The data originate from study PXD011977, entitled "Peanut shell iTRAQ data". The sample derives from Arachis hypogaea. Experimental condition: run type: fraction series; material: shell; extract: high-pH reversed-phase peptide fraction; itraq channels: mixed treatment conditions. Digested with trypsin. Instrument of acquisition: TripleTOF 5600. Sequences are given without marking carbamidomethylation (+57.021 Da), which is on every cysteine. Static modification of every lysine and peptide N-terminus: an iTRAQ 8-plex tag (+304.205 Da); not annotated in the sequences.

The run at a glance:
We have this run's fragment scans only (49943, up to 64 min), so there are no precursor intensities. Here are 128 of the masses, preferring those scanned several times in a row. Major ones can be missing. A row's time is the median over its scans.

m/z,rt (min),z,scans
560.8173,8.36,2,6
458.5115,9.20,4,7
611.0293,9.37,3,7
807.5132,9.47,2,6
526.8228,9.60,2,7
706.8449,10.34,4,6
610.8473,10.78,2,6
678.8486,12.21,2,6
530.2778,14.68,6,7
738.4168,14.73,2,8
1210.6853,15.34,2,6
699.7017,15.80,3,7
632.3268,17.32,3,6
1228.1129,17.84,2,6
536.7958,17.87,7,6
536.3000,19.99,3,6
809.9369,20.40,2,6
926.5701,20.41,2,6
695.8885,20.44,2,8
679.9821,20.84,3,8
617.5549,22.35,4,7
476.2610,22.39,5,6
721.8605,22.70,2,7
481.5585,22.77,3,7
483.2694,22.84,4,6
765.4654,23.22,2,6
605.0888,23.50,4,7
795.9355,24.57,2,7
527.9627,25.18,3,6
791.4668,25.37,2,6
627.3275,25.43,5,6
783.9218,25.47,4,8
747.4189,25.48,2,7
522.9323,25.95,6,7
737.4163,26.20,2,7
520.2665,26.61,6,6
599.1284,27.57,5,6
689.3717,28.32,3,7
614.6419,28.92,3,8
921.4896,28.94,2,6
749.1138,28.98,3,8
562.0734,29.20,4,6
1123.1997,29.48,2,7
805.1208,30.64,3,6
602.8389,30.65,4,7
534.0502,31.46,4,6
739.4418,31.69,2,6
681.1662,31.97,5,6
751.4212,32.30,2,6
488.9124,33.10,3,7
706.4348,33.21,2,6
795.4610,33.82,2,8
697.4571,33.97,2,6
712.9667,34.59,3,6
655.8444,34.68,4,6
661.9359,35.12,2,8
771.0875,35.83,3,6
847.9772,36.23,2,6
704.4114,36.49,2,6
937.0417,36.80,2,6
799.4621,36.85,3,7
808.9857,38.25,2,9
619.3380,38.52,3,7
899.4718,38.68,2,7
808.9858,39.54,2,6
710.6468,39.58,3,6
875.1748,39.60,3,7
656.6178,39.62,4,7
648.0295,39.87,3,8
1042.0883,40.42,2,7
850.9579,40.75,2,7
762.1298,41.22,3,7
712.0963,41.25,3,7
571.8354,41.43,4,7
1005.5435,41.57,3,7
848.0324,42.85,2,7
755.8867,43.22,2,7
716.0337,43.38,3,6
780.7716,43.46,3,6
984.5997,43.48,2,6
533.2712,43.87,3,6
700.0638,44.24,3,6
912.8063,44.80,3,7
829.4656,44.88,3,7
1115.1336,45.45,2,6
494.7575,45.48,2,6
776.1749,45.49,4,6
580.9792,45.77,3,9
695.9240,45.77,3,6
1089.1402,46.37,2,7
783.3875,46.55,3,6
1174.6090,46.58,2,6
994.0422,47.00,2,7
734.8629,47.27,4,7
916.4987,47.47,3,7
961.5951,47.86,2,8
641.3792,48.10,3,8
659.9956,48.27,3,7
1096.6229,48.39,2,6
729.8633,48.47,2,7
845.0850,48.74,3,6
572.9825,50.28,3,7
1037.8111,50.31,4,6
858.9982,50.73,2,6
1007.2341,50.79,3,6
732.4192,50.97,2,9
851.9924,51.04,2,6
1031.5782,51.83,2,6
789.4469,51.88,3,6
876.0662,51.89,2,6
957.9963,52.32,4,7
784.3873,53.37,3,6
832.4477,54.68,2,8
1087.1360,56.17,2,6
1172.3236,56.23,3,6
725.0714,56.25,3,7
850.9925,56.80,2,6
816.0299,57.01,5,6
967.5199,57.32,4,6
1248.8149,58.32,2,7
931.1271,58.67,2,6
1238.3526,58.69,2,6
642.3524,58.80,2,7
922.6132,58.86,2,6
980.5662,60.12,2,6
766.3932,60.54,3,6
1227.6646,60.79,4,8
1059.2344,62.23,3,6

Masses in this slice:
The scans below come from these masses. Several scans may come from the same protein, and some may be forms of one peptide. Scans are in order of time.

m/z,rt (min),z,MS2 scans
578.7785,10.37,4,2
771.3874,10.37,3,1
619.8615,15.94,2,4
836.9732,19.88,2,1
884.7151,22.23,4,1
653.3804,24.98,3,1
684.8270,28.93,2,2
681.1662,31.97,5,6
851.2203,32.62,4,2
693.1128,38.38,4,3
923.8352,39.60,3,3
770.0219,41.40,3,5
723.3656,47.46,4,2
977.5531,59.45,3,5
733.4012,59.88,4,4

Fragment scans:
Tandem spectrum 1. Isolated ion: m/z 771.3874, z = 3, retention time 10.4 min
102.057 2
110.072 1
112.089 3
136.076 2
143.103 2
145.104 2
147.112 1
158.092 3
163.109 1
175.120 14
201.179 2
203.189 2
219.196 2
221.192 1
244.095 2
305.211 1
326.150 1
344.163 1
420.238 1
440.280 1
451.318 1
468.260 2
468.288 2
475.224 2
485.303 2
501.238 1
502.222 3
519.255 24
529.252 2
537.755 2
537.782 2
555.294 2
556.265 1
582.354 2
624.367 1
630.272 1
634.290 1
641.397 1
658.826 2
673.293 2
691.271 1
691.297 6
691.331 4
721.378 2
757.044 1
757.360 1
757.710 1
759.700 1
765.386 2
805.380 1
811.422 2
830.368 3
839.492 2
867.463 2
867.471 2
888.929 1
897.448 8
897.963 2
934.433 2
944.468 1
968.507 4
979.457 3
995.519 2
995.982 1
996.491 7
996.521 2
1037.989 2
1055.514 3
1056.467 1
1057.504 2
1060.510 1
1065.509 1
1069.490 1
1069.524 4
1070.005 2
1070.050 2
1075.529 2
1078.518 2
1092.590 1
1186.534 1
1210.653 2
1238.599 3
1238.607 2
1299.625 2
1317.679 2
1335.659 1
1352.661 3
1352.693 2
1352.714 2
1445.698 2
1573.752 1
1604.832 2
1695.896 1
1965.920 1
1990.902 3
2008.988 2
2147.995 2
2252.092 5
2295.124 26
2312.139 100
Fragment matches: 175.12 y1 +R, 519.26 y5, 634.29 y6 +D, 691.30 y7 +G, 537.76 y10^2 +NLR, 658.83 y12^2 +LE, 1445.70 y13 +E, 624.37 b2 +YR, 867.46 b4 +NE, 996.49 b5 +E, 555.29 b6^2 +L, 1238.61 b7 +E, 1352.66 b8 +N, 811.42 b10^2 +LR, 897.45 b12^2 +GD, 2008.99 b15 +GTG, 1069.52 b16^2 +E, 158.09 y1-NH3, 501.24 y5-H2O, 502.22 y5-NH3, 673.29 y7-H2O, 830.37 y8-NH3, 1057.50 y10-NH3, 529.25 y10-NH3^2, 1186.53 y11-NH3, 1299.63 y12-NH3, 721.38 b3-NH3, 979.46 b5-NH3, 1335.66 b8-NH3, 1604.83 b10-NH3, 888.93 b12-NH3^2, 995.98 b15-H2O^2, 1060.51 b16-H2O^2, 440.28 a1, 968.51 a5, 765.39 precursor-H2O^3, 2312.14 precursor, 136.08 immonium Y, 305.21 whole tag
Likeliest peptide: YRNEELENLRGDGTGER (high, 99%)

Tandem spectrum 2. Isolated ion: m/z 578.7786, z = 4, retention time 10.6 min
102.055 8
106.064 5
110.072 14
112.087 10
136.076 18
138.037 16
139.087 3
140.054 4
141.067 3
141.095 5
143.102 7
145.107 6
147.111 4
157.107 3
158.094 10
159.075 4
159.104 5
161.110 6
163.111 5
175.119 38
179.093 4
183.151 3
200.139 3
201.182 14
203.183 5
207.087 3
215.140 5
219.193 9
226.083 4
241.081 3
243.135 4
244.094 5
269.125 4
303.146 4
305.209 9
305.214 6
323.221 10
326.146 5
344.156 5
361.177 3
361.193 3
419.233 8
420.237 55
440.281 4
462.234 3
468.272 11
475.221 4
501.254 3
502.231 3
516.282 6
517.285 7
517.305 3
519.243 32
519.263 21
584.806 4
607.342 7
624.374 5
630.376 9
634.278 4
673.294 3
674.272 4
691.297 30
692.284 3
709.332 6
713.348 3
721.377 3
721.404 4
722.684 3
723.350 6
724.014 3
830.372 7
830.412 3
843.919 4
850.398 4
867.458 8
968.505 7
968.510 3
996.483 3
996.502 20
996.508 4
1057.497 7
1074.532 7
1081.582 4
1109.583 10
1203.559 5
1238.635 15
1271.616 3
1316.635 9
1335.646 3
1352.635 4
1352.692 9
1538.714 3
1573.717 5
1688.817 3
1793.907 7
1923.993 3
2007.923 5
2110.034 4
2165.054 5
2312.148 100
The same neutral mass as scan 1, in a different charge state and at about the same time. The peaks in common include that scan's b2, b4, b5, y1, y5, y6 and y7.
Fragment matches: 175.12 y1 +R, 361.18 y3 +GE, 462.23 y4 +T, 519.24 y5 +G, 634.28 y6 +D, 691.30 y7 +G, 1074.53 y10 +NLR, 1203.56 y11 +E, 1316.64 y12 +L, 723.35 y13^2 +E, 1688.82 y15 +NE, 468.27 b1 +Y, 624.37 b2 +R, 867.46 b4 +NE, 996.50 b5 +E, 1109.58 b6 +L, 1238.64 b7 +E, 1352.69 b8 +N, 1793.91 b12, 713.35 b16^3, 157.11 y1-H2O, 158.09 y1-NH3, 344.16 y3-NH3, 502.23 y5-NH3, 673.29 y7-H2O, 674.27 y7-NH3, 830.37 y8-NH3, 1057.50 y10-NH3, 607.34 b2-NH3, 721.40 b3-NH3, 1335.65 b8-NH3, 996.48 b15-NH3^2, 440.28 a1, 968.51 a5, 2312.15 precursor, 102.06 immonium E, 112.09 immonium R-NH3, 136.08 immonium Y, 305.21 whole tag
Likeliest peptide: YRNEELENLRGDGTGER (high, 99%)

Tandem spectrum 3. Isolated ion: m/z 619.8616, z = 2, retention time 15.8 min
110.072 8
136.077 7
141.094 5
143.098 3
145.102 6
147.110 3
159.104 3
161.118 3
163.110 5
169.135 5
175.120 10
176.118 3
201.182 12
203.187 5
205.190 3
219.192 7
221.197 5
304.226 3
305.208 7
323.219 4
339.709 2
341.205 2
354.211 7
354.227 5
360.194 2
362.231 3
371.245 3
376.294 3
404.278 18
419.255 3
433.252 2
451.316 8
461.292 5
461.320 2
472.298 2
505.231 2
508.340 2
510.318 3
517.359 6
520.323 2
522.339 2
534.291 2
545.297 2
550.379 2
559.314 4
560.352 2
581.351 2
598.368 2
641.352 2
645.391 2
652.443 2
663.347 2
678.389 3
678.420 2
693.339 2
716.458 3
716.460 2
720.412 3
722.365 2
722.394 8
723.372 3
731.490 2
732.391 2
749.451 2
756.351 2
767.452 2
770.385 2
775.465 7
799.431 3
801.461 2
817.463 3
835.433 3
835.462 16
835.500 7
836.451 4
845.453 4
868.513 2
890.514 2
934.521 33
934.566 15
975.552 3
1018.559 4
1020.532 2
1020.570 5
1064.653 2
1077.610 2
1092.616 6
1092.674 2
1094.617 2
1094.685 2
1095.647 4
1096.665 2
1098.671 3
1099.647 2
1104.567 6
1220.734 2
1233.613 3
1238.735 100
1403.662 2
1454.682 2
Fragment matches: 175.12 y1 +R, 371.25 y3 +PV, 559.31 y5 +ST, 722.39 y6 +Y, 835.46 y7 +L, 404.28 b1 +V, 517.36 b2 +L, 767.45 b4 +YS, 868.51 b5 +T, 354.21 y3-NH3, 817.46 y7-H2O, 749.45 b4-H2O, 652.44 a3, 1238.74 precursor, 136.08 immonium Y
Likeliest peptide: VLYSTPVR (medium, 75%) / something else (very low, 25%)

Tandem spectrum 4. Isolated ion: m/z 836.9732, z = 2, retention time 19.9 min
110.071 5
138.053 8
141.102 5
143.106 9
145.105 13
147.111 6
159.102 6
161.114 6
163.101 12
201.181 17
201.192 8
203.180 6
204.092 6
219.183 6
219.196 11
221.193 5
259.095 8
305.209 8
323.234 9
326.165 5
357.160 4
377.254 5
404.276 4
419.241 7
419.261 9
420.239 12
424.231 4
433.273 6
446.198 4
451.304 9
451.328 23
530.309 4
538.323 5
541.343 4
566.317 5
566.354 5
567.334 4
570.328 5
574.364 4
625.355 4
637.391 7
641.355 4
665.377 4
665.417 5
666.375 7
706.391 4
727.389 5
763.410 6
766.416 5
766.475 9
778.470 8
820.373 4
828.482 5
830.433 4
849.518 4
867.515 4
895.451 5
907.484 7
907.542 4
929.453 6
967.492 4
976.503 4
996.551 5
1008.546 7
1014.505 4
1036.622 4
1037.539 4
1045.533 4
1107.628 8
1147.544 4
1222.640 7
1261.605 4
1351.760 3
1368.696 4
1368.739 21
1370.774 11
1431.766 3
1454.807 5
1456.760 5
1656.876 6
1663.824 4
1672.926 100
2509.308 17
Fragment matches: 566.35 y2 +DK, 637.39 y3 +A, 766.42 y4 +E, 895.45 y5 +E, 1008.55 y6 +L, 1107.63 y7 +V, 419.26 b1 +N, 566.32 b2 +F, 778.47 b4 +VL, 1222.64 b8, 538.32 a2
Likeliest peptide: NFVLEEADK (fairly high, 90%)

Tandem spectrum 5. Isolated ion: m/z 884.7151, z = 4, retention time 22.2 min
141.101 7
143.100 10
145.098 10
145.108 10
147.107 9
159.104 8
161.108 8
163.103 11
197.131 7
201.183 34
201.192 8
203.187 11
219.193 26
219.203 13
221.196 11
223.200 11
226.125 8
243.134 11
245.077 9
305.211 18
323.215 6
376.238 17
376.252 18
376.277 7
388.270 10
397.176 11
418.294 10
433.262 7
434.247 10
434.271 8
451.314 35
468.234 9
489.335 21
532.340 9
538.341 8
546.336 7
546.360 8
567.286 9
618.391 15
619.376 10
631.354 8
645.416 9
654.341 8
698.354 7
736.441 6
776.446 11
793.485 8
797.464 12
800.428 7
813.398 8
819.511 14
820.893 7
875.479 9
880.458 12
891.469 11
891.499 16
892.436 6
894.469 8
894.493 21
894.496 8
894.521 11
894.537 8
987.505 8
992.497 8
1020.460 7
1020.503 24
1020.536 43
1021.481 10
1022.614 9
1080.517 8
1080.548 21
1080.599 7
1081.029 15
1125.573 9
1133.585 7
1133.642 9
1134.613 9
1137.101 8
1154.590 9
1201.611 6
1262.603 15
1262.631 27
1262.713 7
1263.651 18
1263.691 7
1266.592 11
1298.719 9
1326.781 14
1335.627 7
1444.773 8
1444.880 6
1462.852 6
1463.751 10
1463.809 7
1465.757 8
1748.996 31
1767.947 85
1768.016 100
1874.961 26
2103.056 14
Fragment matches: 451.31 y1 +K, 538.34 y2 +S, 797.46 y4 +VC, 894.50 y5 +P, 1326.78 y6 +K, 880.46 y10^2, 1874.96 y11 +D, 987.51 y12^2 +V, 2103.06 y13 +E, 1080.55 y14^2 +G, 1137.10 y15^2 +I, 1201.61 y16^2 +E, 376.25 b1 +A, 489.34 b2 +I, 776.45 b5 +EGT, 891.47 b6 +D, 1020.50 b7 +E, 1133.59 b8 +I, 1262.63 b9 +E, 305.21 whole tag
Likeliest peptide: AIEGTDEIEIGEVDCGTDKPVCSK isolated at M+1 (high, 99%)

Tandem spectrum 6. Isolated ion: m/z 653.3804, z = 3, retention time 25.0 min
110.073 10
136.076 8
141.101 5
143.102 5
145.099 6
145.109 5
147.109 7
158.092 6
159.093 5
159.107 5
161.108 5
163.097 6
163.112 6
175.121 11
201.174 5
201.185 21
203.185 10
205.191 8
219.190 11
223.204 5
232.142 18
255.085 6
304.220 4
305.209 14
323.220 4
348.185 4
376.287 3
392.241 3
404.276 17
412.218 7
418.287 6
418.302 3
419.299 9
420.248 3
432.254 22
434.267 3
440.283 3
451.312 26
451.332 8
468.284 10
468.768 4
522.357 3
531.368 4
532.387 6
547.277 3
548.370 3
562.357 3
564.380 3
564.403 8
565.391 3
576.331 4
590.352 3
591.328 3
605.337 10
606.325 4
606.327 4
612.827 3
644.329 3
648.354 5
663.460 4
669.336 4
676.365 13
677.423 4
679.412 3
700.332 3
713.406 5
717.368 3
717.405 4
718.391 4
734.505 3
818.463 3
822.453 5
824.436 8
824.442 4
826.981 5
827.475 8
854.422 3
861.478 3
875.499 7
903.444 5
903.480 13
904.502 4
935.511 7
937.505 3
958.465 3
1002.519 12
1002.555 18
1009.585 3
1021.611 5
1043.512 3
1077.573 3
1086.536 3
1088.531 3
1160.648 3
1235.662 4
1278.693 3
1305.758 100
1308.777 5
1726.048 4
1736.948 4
Fragment matches: 451.31 y1 +K, 564.40 y2 +I, 663.46 y3 +V, 734.51 y4 +A, 1021.61 y7 +ASE, 468.28 b1 +Y, 605.34 b2 +H, 676.37 b3 +A, 412.22 b4^2 +F, 468.77 b5^2 +L, 440.28 a1, 110.07 immonium H, 136.08 immonium Y, 305.21 whole tag
Likeliest peptide: YHAFLASEAVIK isolated at M+1 (high, 99%)

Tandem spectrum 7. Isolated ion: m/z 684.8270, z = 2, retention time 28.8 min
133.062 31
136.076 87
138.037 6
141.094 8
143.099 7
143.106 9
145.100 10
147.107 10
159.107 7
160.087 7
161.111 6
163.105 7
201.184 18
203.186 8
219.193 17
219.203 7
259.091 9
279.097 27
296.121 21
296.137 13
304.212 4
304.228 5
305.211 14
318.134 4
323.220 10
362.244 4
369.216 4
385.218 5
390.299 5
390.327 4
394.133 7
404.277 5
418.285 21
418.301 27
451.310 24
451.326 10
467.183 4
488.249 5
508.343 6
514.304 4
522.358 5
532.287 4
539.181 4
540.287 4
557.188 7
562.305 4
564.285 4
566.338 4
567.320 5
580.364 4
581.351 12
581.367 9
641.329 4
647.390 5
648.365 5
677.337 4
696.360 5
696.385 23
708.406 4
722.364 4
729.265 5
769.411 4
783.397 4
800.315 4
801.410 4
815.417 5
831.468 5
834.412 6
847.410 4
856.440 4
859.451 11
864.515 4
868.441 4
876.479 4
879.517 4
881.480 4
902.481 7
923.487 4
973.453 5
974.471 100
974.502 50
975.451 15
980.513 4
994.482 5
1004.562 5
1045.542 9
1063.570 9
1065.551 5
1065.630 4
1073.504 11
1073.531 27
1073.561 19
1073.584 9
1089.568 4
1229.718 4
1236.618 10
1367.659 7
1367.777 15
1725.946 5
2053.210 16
Fragment matches: 133.06 y1 +N, 296.12 y2 +Y, 418.30 b1 +I, 581.37 b2 +Y, 696.39 b3 +D, 859.45 b4 +Y, 974.47 b5 +D, 1073.53 b6 +V, 1236.62 b7 +Y, 279.10 y2-NH3, 390.30 a1, 557.19 internal YDYD, 136.08 immonium Y, 305.21 whole tag
Likeliest peptide: IYDYDVYN (high, 99%)

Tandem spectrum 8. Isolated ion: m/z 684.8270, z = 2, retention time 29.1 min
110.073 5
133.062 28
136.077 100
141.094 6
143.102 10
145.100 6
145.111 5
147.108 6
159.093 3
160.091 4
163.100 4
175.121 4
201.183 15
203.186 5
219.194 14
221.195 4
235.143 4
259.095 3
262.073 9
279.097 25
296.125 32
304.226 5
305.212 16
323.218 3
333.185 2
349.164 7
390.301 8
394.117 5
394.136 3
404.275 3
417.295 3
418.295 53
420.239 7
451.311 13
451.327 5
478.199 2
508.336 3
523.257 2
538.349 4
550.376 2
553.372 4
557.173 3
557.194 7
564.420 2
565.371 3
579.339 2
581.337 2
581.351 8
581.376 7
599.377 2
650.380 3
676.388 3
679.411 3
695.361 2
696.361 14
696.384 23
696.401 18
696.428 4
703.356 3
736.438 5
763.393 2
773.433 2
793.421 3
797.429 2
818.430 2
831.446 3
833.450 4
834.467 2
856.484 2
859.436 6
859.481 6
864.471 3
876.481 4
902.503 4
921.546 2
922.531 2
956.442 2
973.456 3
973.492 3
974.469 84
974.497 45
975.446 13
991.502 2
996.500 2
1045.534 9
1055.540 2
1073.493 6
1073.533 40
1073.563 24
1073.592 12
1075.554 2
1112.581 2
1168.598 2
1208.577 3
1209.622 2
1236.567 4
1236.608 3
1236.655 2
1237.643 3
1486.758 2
The same precursor as scan 7 and at about the same time. Recurring here: that scan's b1, b3, b4, b5, b6, b7, y1 and y2.
Fragment matches: 133.06 y1 +N, 296.13 y2 +Y, 418.30 b1 +I, 581.35 b2 +Y, 696.38 b3 +D, 859.44 b4 +Y, 974.47 b5 +D, 1073.53 b6 +V, 1236.61 b7 +Y, 279.10 y2-NH3, 1055.54 b6-H2O, 390.30 a1, 553.37 a2, 831.45 a4, 136.08 immonium Y, 305.21 whole tag
Likeliest peptide: IYDYDVYN (high, 99%)

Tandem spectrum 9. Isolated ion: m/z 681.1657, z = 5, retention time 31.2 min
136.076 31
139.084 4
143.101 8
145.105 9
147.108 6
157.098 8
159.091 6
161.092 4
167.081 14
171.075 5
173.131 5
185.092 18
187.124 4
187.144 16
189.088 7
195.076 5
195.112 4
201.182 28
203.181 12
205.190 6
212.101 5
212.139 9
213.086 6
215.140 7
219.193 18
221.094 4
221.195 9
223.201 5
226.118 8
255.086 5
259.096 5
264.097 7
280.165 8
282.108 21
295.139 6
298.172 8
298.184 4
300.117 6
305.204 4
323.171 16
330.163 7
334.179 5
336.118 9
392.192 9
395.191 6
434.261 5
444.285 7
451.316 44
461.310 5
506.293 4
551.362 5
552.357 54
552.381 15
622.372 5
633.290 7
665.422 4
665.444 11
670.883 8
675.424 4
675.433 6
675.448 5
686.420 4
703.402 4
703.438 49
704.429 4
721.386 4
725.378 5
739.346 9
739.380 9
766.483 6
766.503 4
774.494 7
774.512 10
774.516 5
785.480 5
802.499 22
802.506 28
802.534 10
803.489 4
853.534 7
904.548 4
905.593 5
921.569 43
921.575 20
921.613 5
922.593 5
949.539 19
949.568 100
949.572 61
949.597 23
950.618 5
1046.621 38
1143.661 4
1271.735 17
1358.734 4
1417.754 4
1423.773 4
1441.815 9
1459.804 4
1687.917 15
Fragment matches: 451.32 y1 +K, 552.36 y2 +T, 665.44 y3 +I, 766.50 y4 +T, 853.53 y5 +S, 1417.75 y10, 461.31 b1 +R, 703.44 b3 +LE, 802.51 b4 +V, 949.57 b5 +F, 1046.62 b6 +P, 1143.66 b7 +P, 1271.74 b8 +Q, 1459.80 b10 +ST, 1687.92 b12 +LD, 686.42 b3-NH3, 785.48 b4-NH3, 670.88 b9-H2O^2, 1441.82 b10-H2O, 675.45 a3, 774.51 a4, 921.58 a5, 280.17 internal PSI-H2O, 282.11 internal DPS-H2O, 298.17 internal PSI, 300.12 internal DPS, 323.17 internal PPQ, 330.16 internal TLD, 336.12 internal YGD, 136.08 immonium Y
Likeliest peptide: RLEVFPPQSTLDPSIYGDQTSTITK (high, 99%)

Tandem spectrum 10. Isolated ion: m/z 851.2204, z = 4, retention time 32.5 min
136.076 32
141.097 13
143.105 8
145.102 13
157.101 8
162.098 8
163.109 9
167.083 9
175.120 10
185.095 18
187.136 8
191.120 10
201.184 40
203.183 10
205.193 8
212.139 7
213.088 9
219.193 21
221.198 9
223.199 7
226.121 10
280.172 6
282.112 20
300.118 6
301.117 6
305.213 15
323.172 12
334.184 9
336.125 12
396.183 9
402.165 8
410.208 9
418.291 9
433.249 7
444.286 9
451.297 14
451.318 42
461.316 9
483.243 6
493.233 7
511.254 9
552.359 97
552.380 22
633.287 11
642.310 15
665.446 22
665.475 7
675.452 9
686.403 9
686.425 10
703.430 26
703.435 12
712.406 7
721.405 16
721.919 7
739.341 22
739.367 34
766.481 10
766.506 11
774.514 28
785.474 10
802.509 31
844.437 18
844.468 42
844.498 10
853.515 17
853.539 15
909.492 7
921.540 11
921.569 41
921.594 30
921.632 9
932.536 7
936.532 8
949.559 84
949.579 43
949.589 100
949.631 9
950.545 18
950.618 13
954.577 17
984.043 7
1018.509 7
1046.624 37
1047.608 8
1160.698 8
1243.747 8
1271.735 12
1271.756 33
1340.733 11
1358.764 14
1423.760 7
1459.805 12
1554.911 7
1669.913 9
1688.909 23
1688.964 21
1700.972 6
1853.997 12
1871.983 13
Same neutral mass as scan 9, in a different charge state. Recurring here: that scan's b6, b8, b10, y1, y2, y3, y4 and y5.
Fragment matches: 451.32 y1 +K, 552.36 y2 +T, 665.45 y3 +I, 766.51 y4 +T, 853.54 y5 +S, 954.58 y6 +T, 461.32 b1 +R, 703.44 b3 +LE, 802.51 b4 +V, 949.58 b5 +F, 1046.62 b6 +P, 1271.74 b8 +PQ, 1358.76 b9 +S, 1459.81 b10 +T, 844.47 b12^2 +LD, 1871.98 b14 +PS, 686.43 b3-NH3, 785.47 b4-NH3, 932.54 b5-NH3, 721.41 b10-H2O^2, 1554.91 b11-H2O, 1669.91 b12-H2O, 1854.00 b14-H2O, 984.04 b15-H2O^2, 675.45 a3, 774.51 a4, 1243.75 a8, 300.12 internal DPS, 323.17 internal PPQ, 633.29 internal PSIYGD, 642.31 internal PQSTLD, 136.08 immonium Y, 305.21 whole tag
Likeliest peptide: RLEVFPPQSTLDPSIYGDQTSTITK (high, 99%)

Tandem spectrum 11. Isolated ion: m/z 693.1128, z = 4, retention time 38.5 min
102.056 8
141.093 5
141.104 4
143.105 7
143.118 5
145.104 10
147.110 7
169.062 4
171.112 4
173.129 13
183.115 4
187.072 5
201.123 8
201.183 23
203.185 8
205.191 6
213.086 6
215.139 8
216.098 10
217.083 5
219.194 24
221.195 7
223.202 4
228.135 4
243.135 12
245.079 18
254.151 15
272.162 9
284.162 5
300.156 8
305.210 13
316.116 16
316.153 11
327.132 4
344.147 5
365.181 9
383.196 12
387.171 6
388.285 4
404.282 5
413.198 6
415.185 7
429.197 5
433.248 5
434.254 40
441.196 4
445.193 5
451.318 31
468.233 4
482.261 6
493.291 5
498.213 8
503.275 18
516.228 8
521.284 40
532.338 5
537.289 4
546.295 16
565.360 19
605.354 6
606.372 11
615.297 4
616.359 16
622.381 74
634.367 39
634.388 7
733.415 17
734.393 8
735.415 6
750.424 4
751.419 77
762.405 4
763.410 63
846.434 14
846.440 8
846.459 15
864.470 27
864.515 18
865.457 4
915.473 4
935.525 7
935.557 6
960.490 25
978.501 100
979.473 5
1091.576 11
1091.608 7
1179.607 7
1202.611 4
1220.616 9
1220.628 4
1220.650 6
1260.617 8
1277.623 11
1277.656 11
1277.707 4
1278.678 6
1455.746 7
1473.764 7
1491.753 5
Fragment matches: 451.32 y1 +K, 565.36 y2 +N, 622.38 y3 +G, 751.42 y4 +E, 864.52 y5 +L, 935.56 y6 +A, 1179.61 y8 +DE, 1278.68 y9 +V, 434.25 b1 +E, 521.28 b2 +S, 634.37 b3 +L, 763.41 b4 +E, 864.47 b5 +T, 978.50 b6 +N, 1091.58 b7 +L, 1220.63 b8 +E, 1277.66 b9 +G, 605.35 y3-NH3, 733.42 y4-H2O, 734.39 y4-NH3, 503.28 b2-H2O, 616.36 b3-H2O, 846.46 b5-H2O, 960.49 b6-H2O, 1202.61 b8-H2O, 1260.62 b9-NH3, 1473.76 b11-H2O, 493.29 a2, 606.37 a3, 735.42 a4, 143.12 internal GL-CO, 169.06 internal EG-H2O, 171.11 internal GL, 173.13 internal SL-CO, 187.07 internal EG, 201.12 internal SL, 215.14 internal LT, 216.10 internal TN, 228.14 internal NL, 243.14 internal LE, 254.15 internal GLT-H2O, 272.16 internal GLT, 300.16 internal LEG, 316.12 internal DEA, 344.15 internal VDE, 429.20 internal DEAL, 445.19 internal TVDE, 102.06 immonium E, 305.21 whole tag
Likeliest peptide: ESLETNLEGLTVDEALEGNK (low, 50%) / ESLETNLEGLTVDEAIEGNK (low, 50%)

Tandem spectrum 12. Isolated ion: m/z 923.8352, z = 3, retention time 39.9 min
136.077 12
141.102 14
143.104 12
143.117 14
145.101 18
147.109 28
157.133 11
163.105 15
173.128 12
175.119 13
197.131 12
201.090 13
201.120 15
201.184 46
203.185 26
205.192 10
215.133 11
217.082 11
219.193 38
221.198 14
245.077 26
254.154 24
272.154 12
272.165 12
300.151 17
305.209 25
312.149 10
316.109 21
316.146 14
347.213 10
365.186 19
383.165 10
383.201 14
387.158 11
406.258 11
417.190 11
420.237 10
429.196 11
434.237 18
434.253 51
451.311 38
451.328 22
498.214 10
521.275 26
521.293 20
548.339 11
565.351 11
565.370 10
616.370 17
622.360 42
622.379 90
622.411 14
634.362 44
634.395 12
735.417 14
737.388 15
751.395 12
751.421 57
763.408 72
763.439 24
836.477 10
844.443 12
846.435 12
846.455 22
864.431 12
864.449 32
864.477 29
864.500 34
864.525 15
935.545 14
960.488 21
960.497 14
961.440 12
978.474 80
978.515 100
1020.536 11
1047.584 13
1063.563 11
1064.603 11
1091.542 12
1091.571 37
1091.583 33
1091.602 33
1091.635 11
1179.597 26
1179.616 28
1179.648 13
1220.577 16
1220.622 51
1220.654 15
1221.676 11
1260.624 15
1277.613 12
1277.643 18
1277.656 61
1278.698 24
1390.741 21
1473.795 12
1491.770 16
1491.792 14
Fragment matches: 451.31 y1 +K, 565.37 y2 +N, 622.38 y3 +G, 751.42 y4 +E, 864.50 y5 +L, 935.55 y6 +A, 1064.60 y7 +E, 1179.62 y8 +D, 1278.70 y9 +V, 434.25 b1 +E, 521.29 b2 +S, 634.36 b3 +L, 763.41 b4 +E, 864.45 b5 +T, 978.52 b6 +N, 1091.58 b7 +L, 1220.62 b8 +E, 1277.66 b9 +G, 1390.74 b10 +L, 1491.79 b11 +T, 548.34 y2-NH3, 616.37 b3-H2O, 846.46 b5-H2O, 960.50 b6-H2O, 1260.62 b9-NH3, 1473.80 b11-H2O, 406.26 a1, 735.42 a4, 217.08 internal DE-CO, 245.08 internal DE, 429.20 internal DEAL, 305.21 whole tag
Likeliest peptide: ESLETNLEGLTVDEALEGNK (low, 50%) / ESLETNLEGLTVDEAIEGNK (low, 50%)

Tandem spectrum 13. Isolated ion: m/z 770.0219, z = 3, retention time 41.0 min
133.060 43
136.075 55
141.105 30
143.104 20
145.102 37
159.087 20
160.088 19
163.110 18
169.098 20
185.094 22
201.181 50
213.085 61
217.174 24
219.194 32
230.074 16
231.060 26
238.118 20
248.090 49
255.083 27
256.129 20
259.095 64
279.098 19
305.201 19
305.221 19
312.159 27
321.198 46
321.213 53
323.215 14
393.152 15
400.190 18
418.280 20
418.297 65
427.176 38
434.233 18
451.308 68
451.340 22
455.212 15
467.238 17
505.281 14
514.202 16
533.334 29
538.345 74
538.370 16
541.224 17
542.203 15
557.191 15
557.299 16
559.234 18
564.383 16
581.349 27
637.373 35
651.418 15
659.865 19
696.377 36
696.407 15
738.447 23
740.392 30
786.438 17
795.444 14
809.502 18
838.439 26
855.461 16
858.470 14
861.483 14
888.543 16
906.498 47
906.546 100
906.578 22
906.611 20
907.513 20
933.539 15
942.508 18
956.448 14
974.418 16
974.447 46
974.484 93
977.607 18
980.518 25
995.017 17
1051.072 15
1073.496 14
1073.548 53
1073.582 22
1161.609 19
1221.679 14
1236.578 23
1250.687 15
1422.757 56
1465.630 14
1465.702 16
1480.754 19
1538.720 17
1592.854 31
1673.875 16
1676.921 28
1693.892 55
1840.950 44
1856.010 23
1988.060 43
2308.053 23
Relative to scan 7, this peptide measures about 939.40 Da heavier. The peaks in common include scan 7's b1, b3, b5, b6 and y1.
Fragment matches: 133.06 y1 +N, 248.09 y2 +D, 559.23 y5 +PDV, 418.30 b1 +I, 581.35 b2 +Y, 696.38 b3 +D, 974.48 b5 +YD, 1073.55 b6 +V, 1465.70 b9 +YND, 230.07 y2-H2O, 231.06 y2-NH3, 541.22 y5-H2O, 542.20 y5-NH3, 956.45 b5-H2O, 2308.05 precursor, 136.08 immonium Y
Likeliest peptide: IYDYDVYNDLGNPDVDN (high, 99%)

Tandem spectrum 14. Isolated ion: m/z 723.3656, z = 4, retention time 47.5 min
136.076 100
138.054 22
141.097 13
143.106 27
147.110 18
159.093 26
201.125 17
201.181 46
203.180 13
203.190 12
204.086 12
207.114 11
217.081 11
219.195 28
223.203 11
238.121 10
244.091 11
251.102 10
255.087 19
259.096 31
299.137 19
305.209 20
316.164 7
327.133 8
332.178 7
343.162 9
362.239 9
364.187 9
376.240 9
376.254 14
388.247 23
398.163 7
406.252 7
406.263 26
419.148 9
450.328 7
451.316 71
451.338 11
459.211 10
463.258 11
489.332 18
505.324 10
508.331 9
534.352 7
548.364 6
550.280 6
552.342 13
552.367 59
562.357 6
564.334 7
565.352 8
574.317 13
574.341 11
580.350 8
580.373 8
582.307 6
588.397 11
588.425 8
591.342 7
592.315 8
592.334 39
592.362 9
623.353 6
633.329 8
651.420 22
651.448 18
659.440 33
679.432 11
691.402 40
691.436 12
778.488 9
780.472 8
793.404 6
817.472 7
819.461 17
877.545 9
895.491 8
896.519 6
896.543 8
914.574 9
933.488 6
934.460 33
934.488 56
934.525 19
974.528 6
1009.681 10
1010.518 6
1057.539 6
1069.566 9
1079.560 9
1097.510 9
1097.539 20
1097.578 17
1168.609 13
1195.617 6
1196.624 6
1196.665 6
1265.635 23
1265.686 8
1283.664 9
Fragment matches: 451.32 y1 +K, 552.37 y2 +T, 651.42 y3 +V, 780.47 y4 +E, 895.49 y5 +N[+0.9840], 1010.52 y6 +D, 1097.58 y7 +S, 1168.61 y8 +A, 406.26 b1 +T, 592.33 b2 +W, 691.40 b3 +V, 819.46 b4 +Q, 934.49 b5 +D, 1097.54 b6 +Y, 1196.62 b7 +V, 1283.66 b8 +S, 534.35 y2-H2O, 574.32 b2-H2O, 1079.56 b6-H2O, 1265.64 b8-H2O, 564.33 a2, 343.16 internal VQD, 364.19 internal SLY, 136.08 immonium Y, 159.09 immonium W, 305.21 whole tag
Likeliest peptide: TWVQDYVSLYYASDN[+0.9840]EVTK (fairly high, 85%) / TWVQDYVSLYYASDNEVTK isolated at M+1 (very low, 10%)

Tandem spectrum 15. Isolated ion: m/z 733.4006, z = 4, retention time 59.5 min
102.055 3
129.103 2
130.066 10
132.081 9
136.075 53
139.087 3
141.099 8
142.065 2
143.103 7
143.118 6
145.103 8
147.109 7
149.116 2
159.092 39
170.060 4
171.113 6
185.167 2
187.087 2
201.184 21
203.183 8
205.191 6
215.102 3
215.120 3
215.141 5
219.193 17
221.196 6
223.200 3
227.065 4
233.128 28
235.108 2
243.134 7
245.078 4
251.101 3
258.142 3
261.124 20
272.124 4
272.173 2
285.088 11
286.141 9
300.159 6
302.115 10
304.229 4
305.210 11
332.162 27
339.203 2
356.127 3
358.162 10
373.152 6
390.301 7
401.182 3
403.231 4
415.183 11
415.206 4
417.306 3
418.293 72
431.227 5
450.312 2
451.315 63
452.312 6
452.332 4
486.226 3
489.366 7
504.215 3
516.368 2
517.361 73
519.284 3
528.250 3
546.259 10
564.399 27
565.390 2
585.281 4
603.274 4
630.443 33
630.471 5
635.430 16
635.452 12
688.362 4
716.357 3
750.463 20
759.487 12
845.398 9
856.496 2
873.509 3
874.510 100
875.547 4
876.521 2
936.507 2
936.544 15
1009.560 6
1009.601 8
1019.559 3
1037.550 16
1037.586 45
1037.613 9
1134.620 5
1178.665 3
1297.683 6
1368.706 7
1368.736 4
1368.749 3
Fragment matches: 451.32 y1 +K, 564.40 y2 +I, 635.43 y3 +A, 750.46 y4 +D, 936.54 y5 +W, 1178.67 y7 +EI, 418.29 b1 +L, 517.36 b2 +V, 630.44 b3 +I, 759.49 b4 +E, 874.51 b5 +D, 1037.59 b6 +Y, 1134.62 b7 +P, 1297.68 b8 +Y, 1368.74 b9 +A, 856.50 b5-H2O, 1019.56 b6-H2O, 390.30 a1, 489.37 a2, 143.12 internal AV-CO, 171.11 internal AV, 215.10 internal VD, 233.13 internal YP-CO, 235.11 internal YA, 243.13 internal IE, 261.12 internal YP, 272.12 internal VDG, 431.23 internal PYAV, 603.27 internal PYAVDG, 102.06 immonium E, 136.08 immonium Y, 159.09 immonium W, 305.21 whole tag
Likeliest peptide: LVIEDYPYAVDGLEIWDAIK (high, 99%)

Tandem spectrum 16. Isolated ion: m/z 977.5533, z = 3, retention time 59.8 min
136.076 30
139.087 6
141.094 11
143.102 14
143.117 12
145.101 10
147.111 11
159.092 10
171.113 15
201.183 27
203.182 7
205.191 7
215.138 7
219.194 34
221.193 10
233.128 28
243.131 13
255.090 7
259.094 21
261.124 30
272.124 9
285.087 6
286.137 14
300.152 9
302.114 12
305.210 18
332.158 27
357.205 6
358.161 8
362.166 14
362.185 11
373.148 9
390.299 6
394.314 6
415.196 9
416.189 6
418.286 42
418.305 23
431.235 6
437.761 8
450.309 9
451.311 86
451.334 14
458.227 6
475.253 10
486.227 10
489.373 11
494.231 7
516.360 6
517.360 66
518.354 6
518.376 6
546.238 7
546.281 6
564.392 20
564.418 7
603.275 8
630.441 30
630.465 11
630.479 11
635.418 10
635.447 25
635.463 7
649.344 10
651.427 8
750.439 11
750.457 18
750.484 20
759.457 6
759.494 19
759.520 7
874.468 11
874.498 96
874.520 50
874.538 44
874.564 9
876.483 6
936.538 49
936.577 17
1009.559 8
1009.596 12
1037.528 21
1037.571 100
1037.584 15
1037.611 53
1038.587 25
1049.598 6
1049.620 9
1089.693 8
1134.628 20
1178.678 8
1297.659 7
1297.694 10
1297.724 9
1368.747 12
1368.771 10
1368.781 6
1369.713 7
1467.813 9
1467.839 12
Same neutral mass as scan 15, in a different charge state and at about the same time. Shared peaks include scan 15's b7, b8, b9, y1, y2, y4, y5 and y7.
Fragment matches: 451.31 y1 +K, 564.39 y2 +I, 635.45 y3 +A, 750.46 y4 +D, 936.54 y5 +W, 1049.62 y6 +I, 1178.68 y7 +E, 418.31 b1 +L, 517.36 b2 +V, 630.44 b3 +I, 759.49 b4 +E, 874.52 b5 +D, 1037.58 b6 +Y, 1134.63 b7 +P, 1297.69 b8 +Y, 1368.75 b9 +A, 1467.81 b10 +V, 390.30 a1, 489.37 a2, 272.12 internal VDG, 286.14 internal AVD, 300.15 internal GLE, 332.16 internal PYA, 358.16 internal IED, 373.15 internal WDA, 415.20 internal IWD, 603.28 internal PYAVDG, 136.08 immonium Y, 159.09 immonium W, 305.21 whole tag
Likeliest peptide: LVIEDYPYAVDGLEIWDAIK (high, 99%)

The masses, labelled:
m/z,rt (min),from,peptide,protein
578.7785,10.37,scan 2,YRNEELENLRGDGTGER,Lipoxygenase (A0A6B9V5K7)
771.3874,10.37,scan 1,YRNEELENLRGDGTGER,Lipoxygenase (A0A6B9V5K7)
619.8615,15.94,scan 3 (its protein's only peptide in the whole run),VLYSTPVR (uncertain),"praiii, if the peptide is right (rests on one peptide)"
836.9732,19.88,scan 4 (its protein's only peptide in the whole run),NFVLEEADK,Thioredoxin domain-containing protein (A0A445E4G3) (rests on one peptide)
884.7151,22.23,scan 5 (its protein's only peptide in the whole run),AIEGTDEIEIGEVDCGTDKPVCSK isolated at M+1,Thioredoxin domain-containing protein (A0A445E4G3) (rests on one peptide)
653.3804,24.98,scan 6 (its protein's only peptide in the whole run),YHAFLASEAVIK isolated at M+1,60S ribosomal protein L10a (A0A445EBM0) (rests on one peptide)
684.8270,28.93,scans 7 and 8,IYDYDVYN,Lipoxygenase (A0A6B9V5K7)
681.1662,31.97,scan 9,RLEVFPPQSTLDPSIYGDQTSTITK,Lipoxygenase (A0A6B9V5K7)
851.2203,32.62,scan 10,RLEVFPPQSTLDPSIYGDQTSTITK,Lipoxygenase (A0A6B9V5K7)
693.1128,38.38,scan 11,ESLETNLEGLTVDEALEGNK (I or L uncertain),Lipoxygenase (A0A6B9V5K7)
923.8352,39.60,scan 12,ESLETNLEGLTVDEALEGNK (I or L uncertain),Lipoxygenase (A0A6B9V5K7)
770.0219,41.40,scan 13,IYDYDVYNDLGNPDVDN,Lipoxygenase (A0A6B9V5K7)
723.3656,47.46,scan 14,TWVQDYVSLYYASDN[+0.9840]EVTK,Lipoxygenase (A0A6B9V5K7)
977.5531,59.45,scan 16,LVIEDYPYAVDGLEIWDAIK,Lipoxygenase (A0A6B9V5K7)
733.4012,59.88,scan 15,LVIEDYPYAVDGLEIWDAIK,Lipoxygenase (A0A6B9V5K7)

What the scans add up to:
- Scans 1, 2, 7, 8, 9, 10, 11, 12, 13, 14, 15 and 16: 7 peptides of Lipoxygenase (DS421_19g647410, A0A6B9V5K7). These scans cover residues 191-207, 213-229, 388-432 and 632-670 of its 867 residues.
- Scans 4 and 5: 2 peptides of Thioredoxin domain-containing protein (Ahy_A03g016840, A0A445E4G3). These scans cover residues 58-81 and 169-177 of its 193 residues.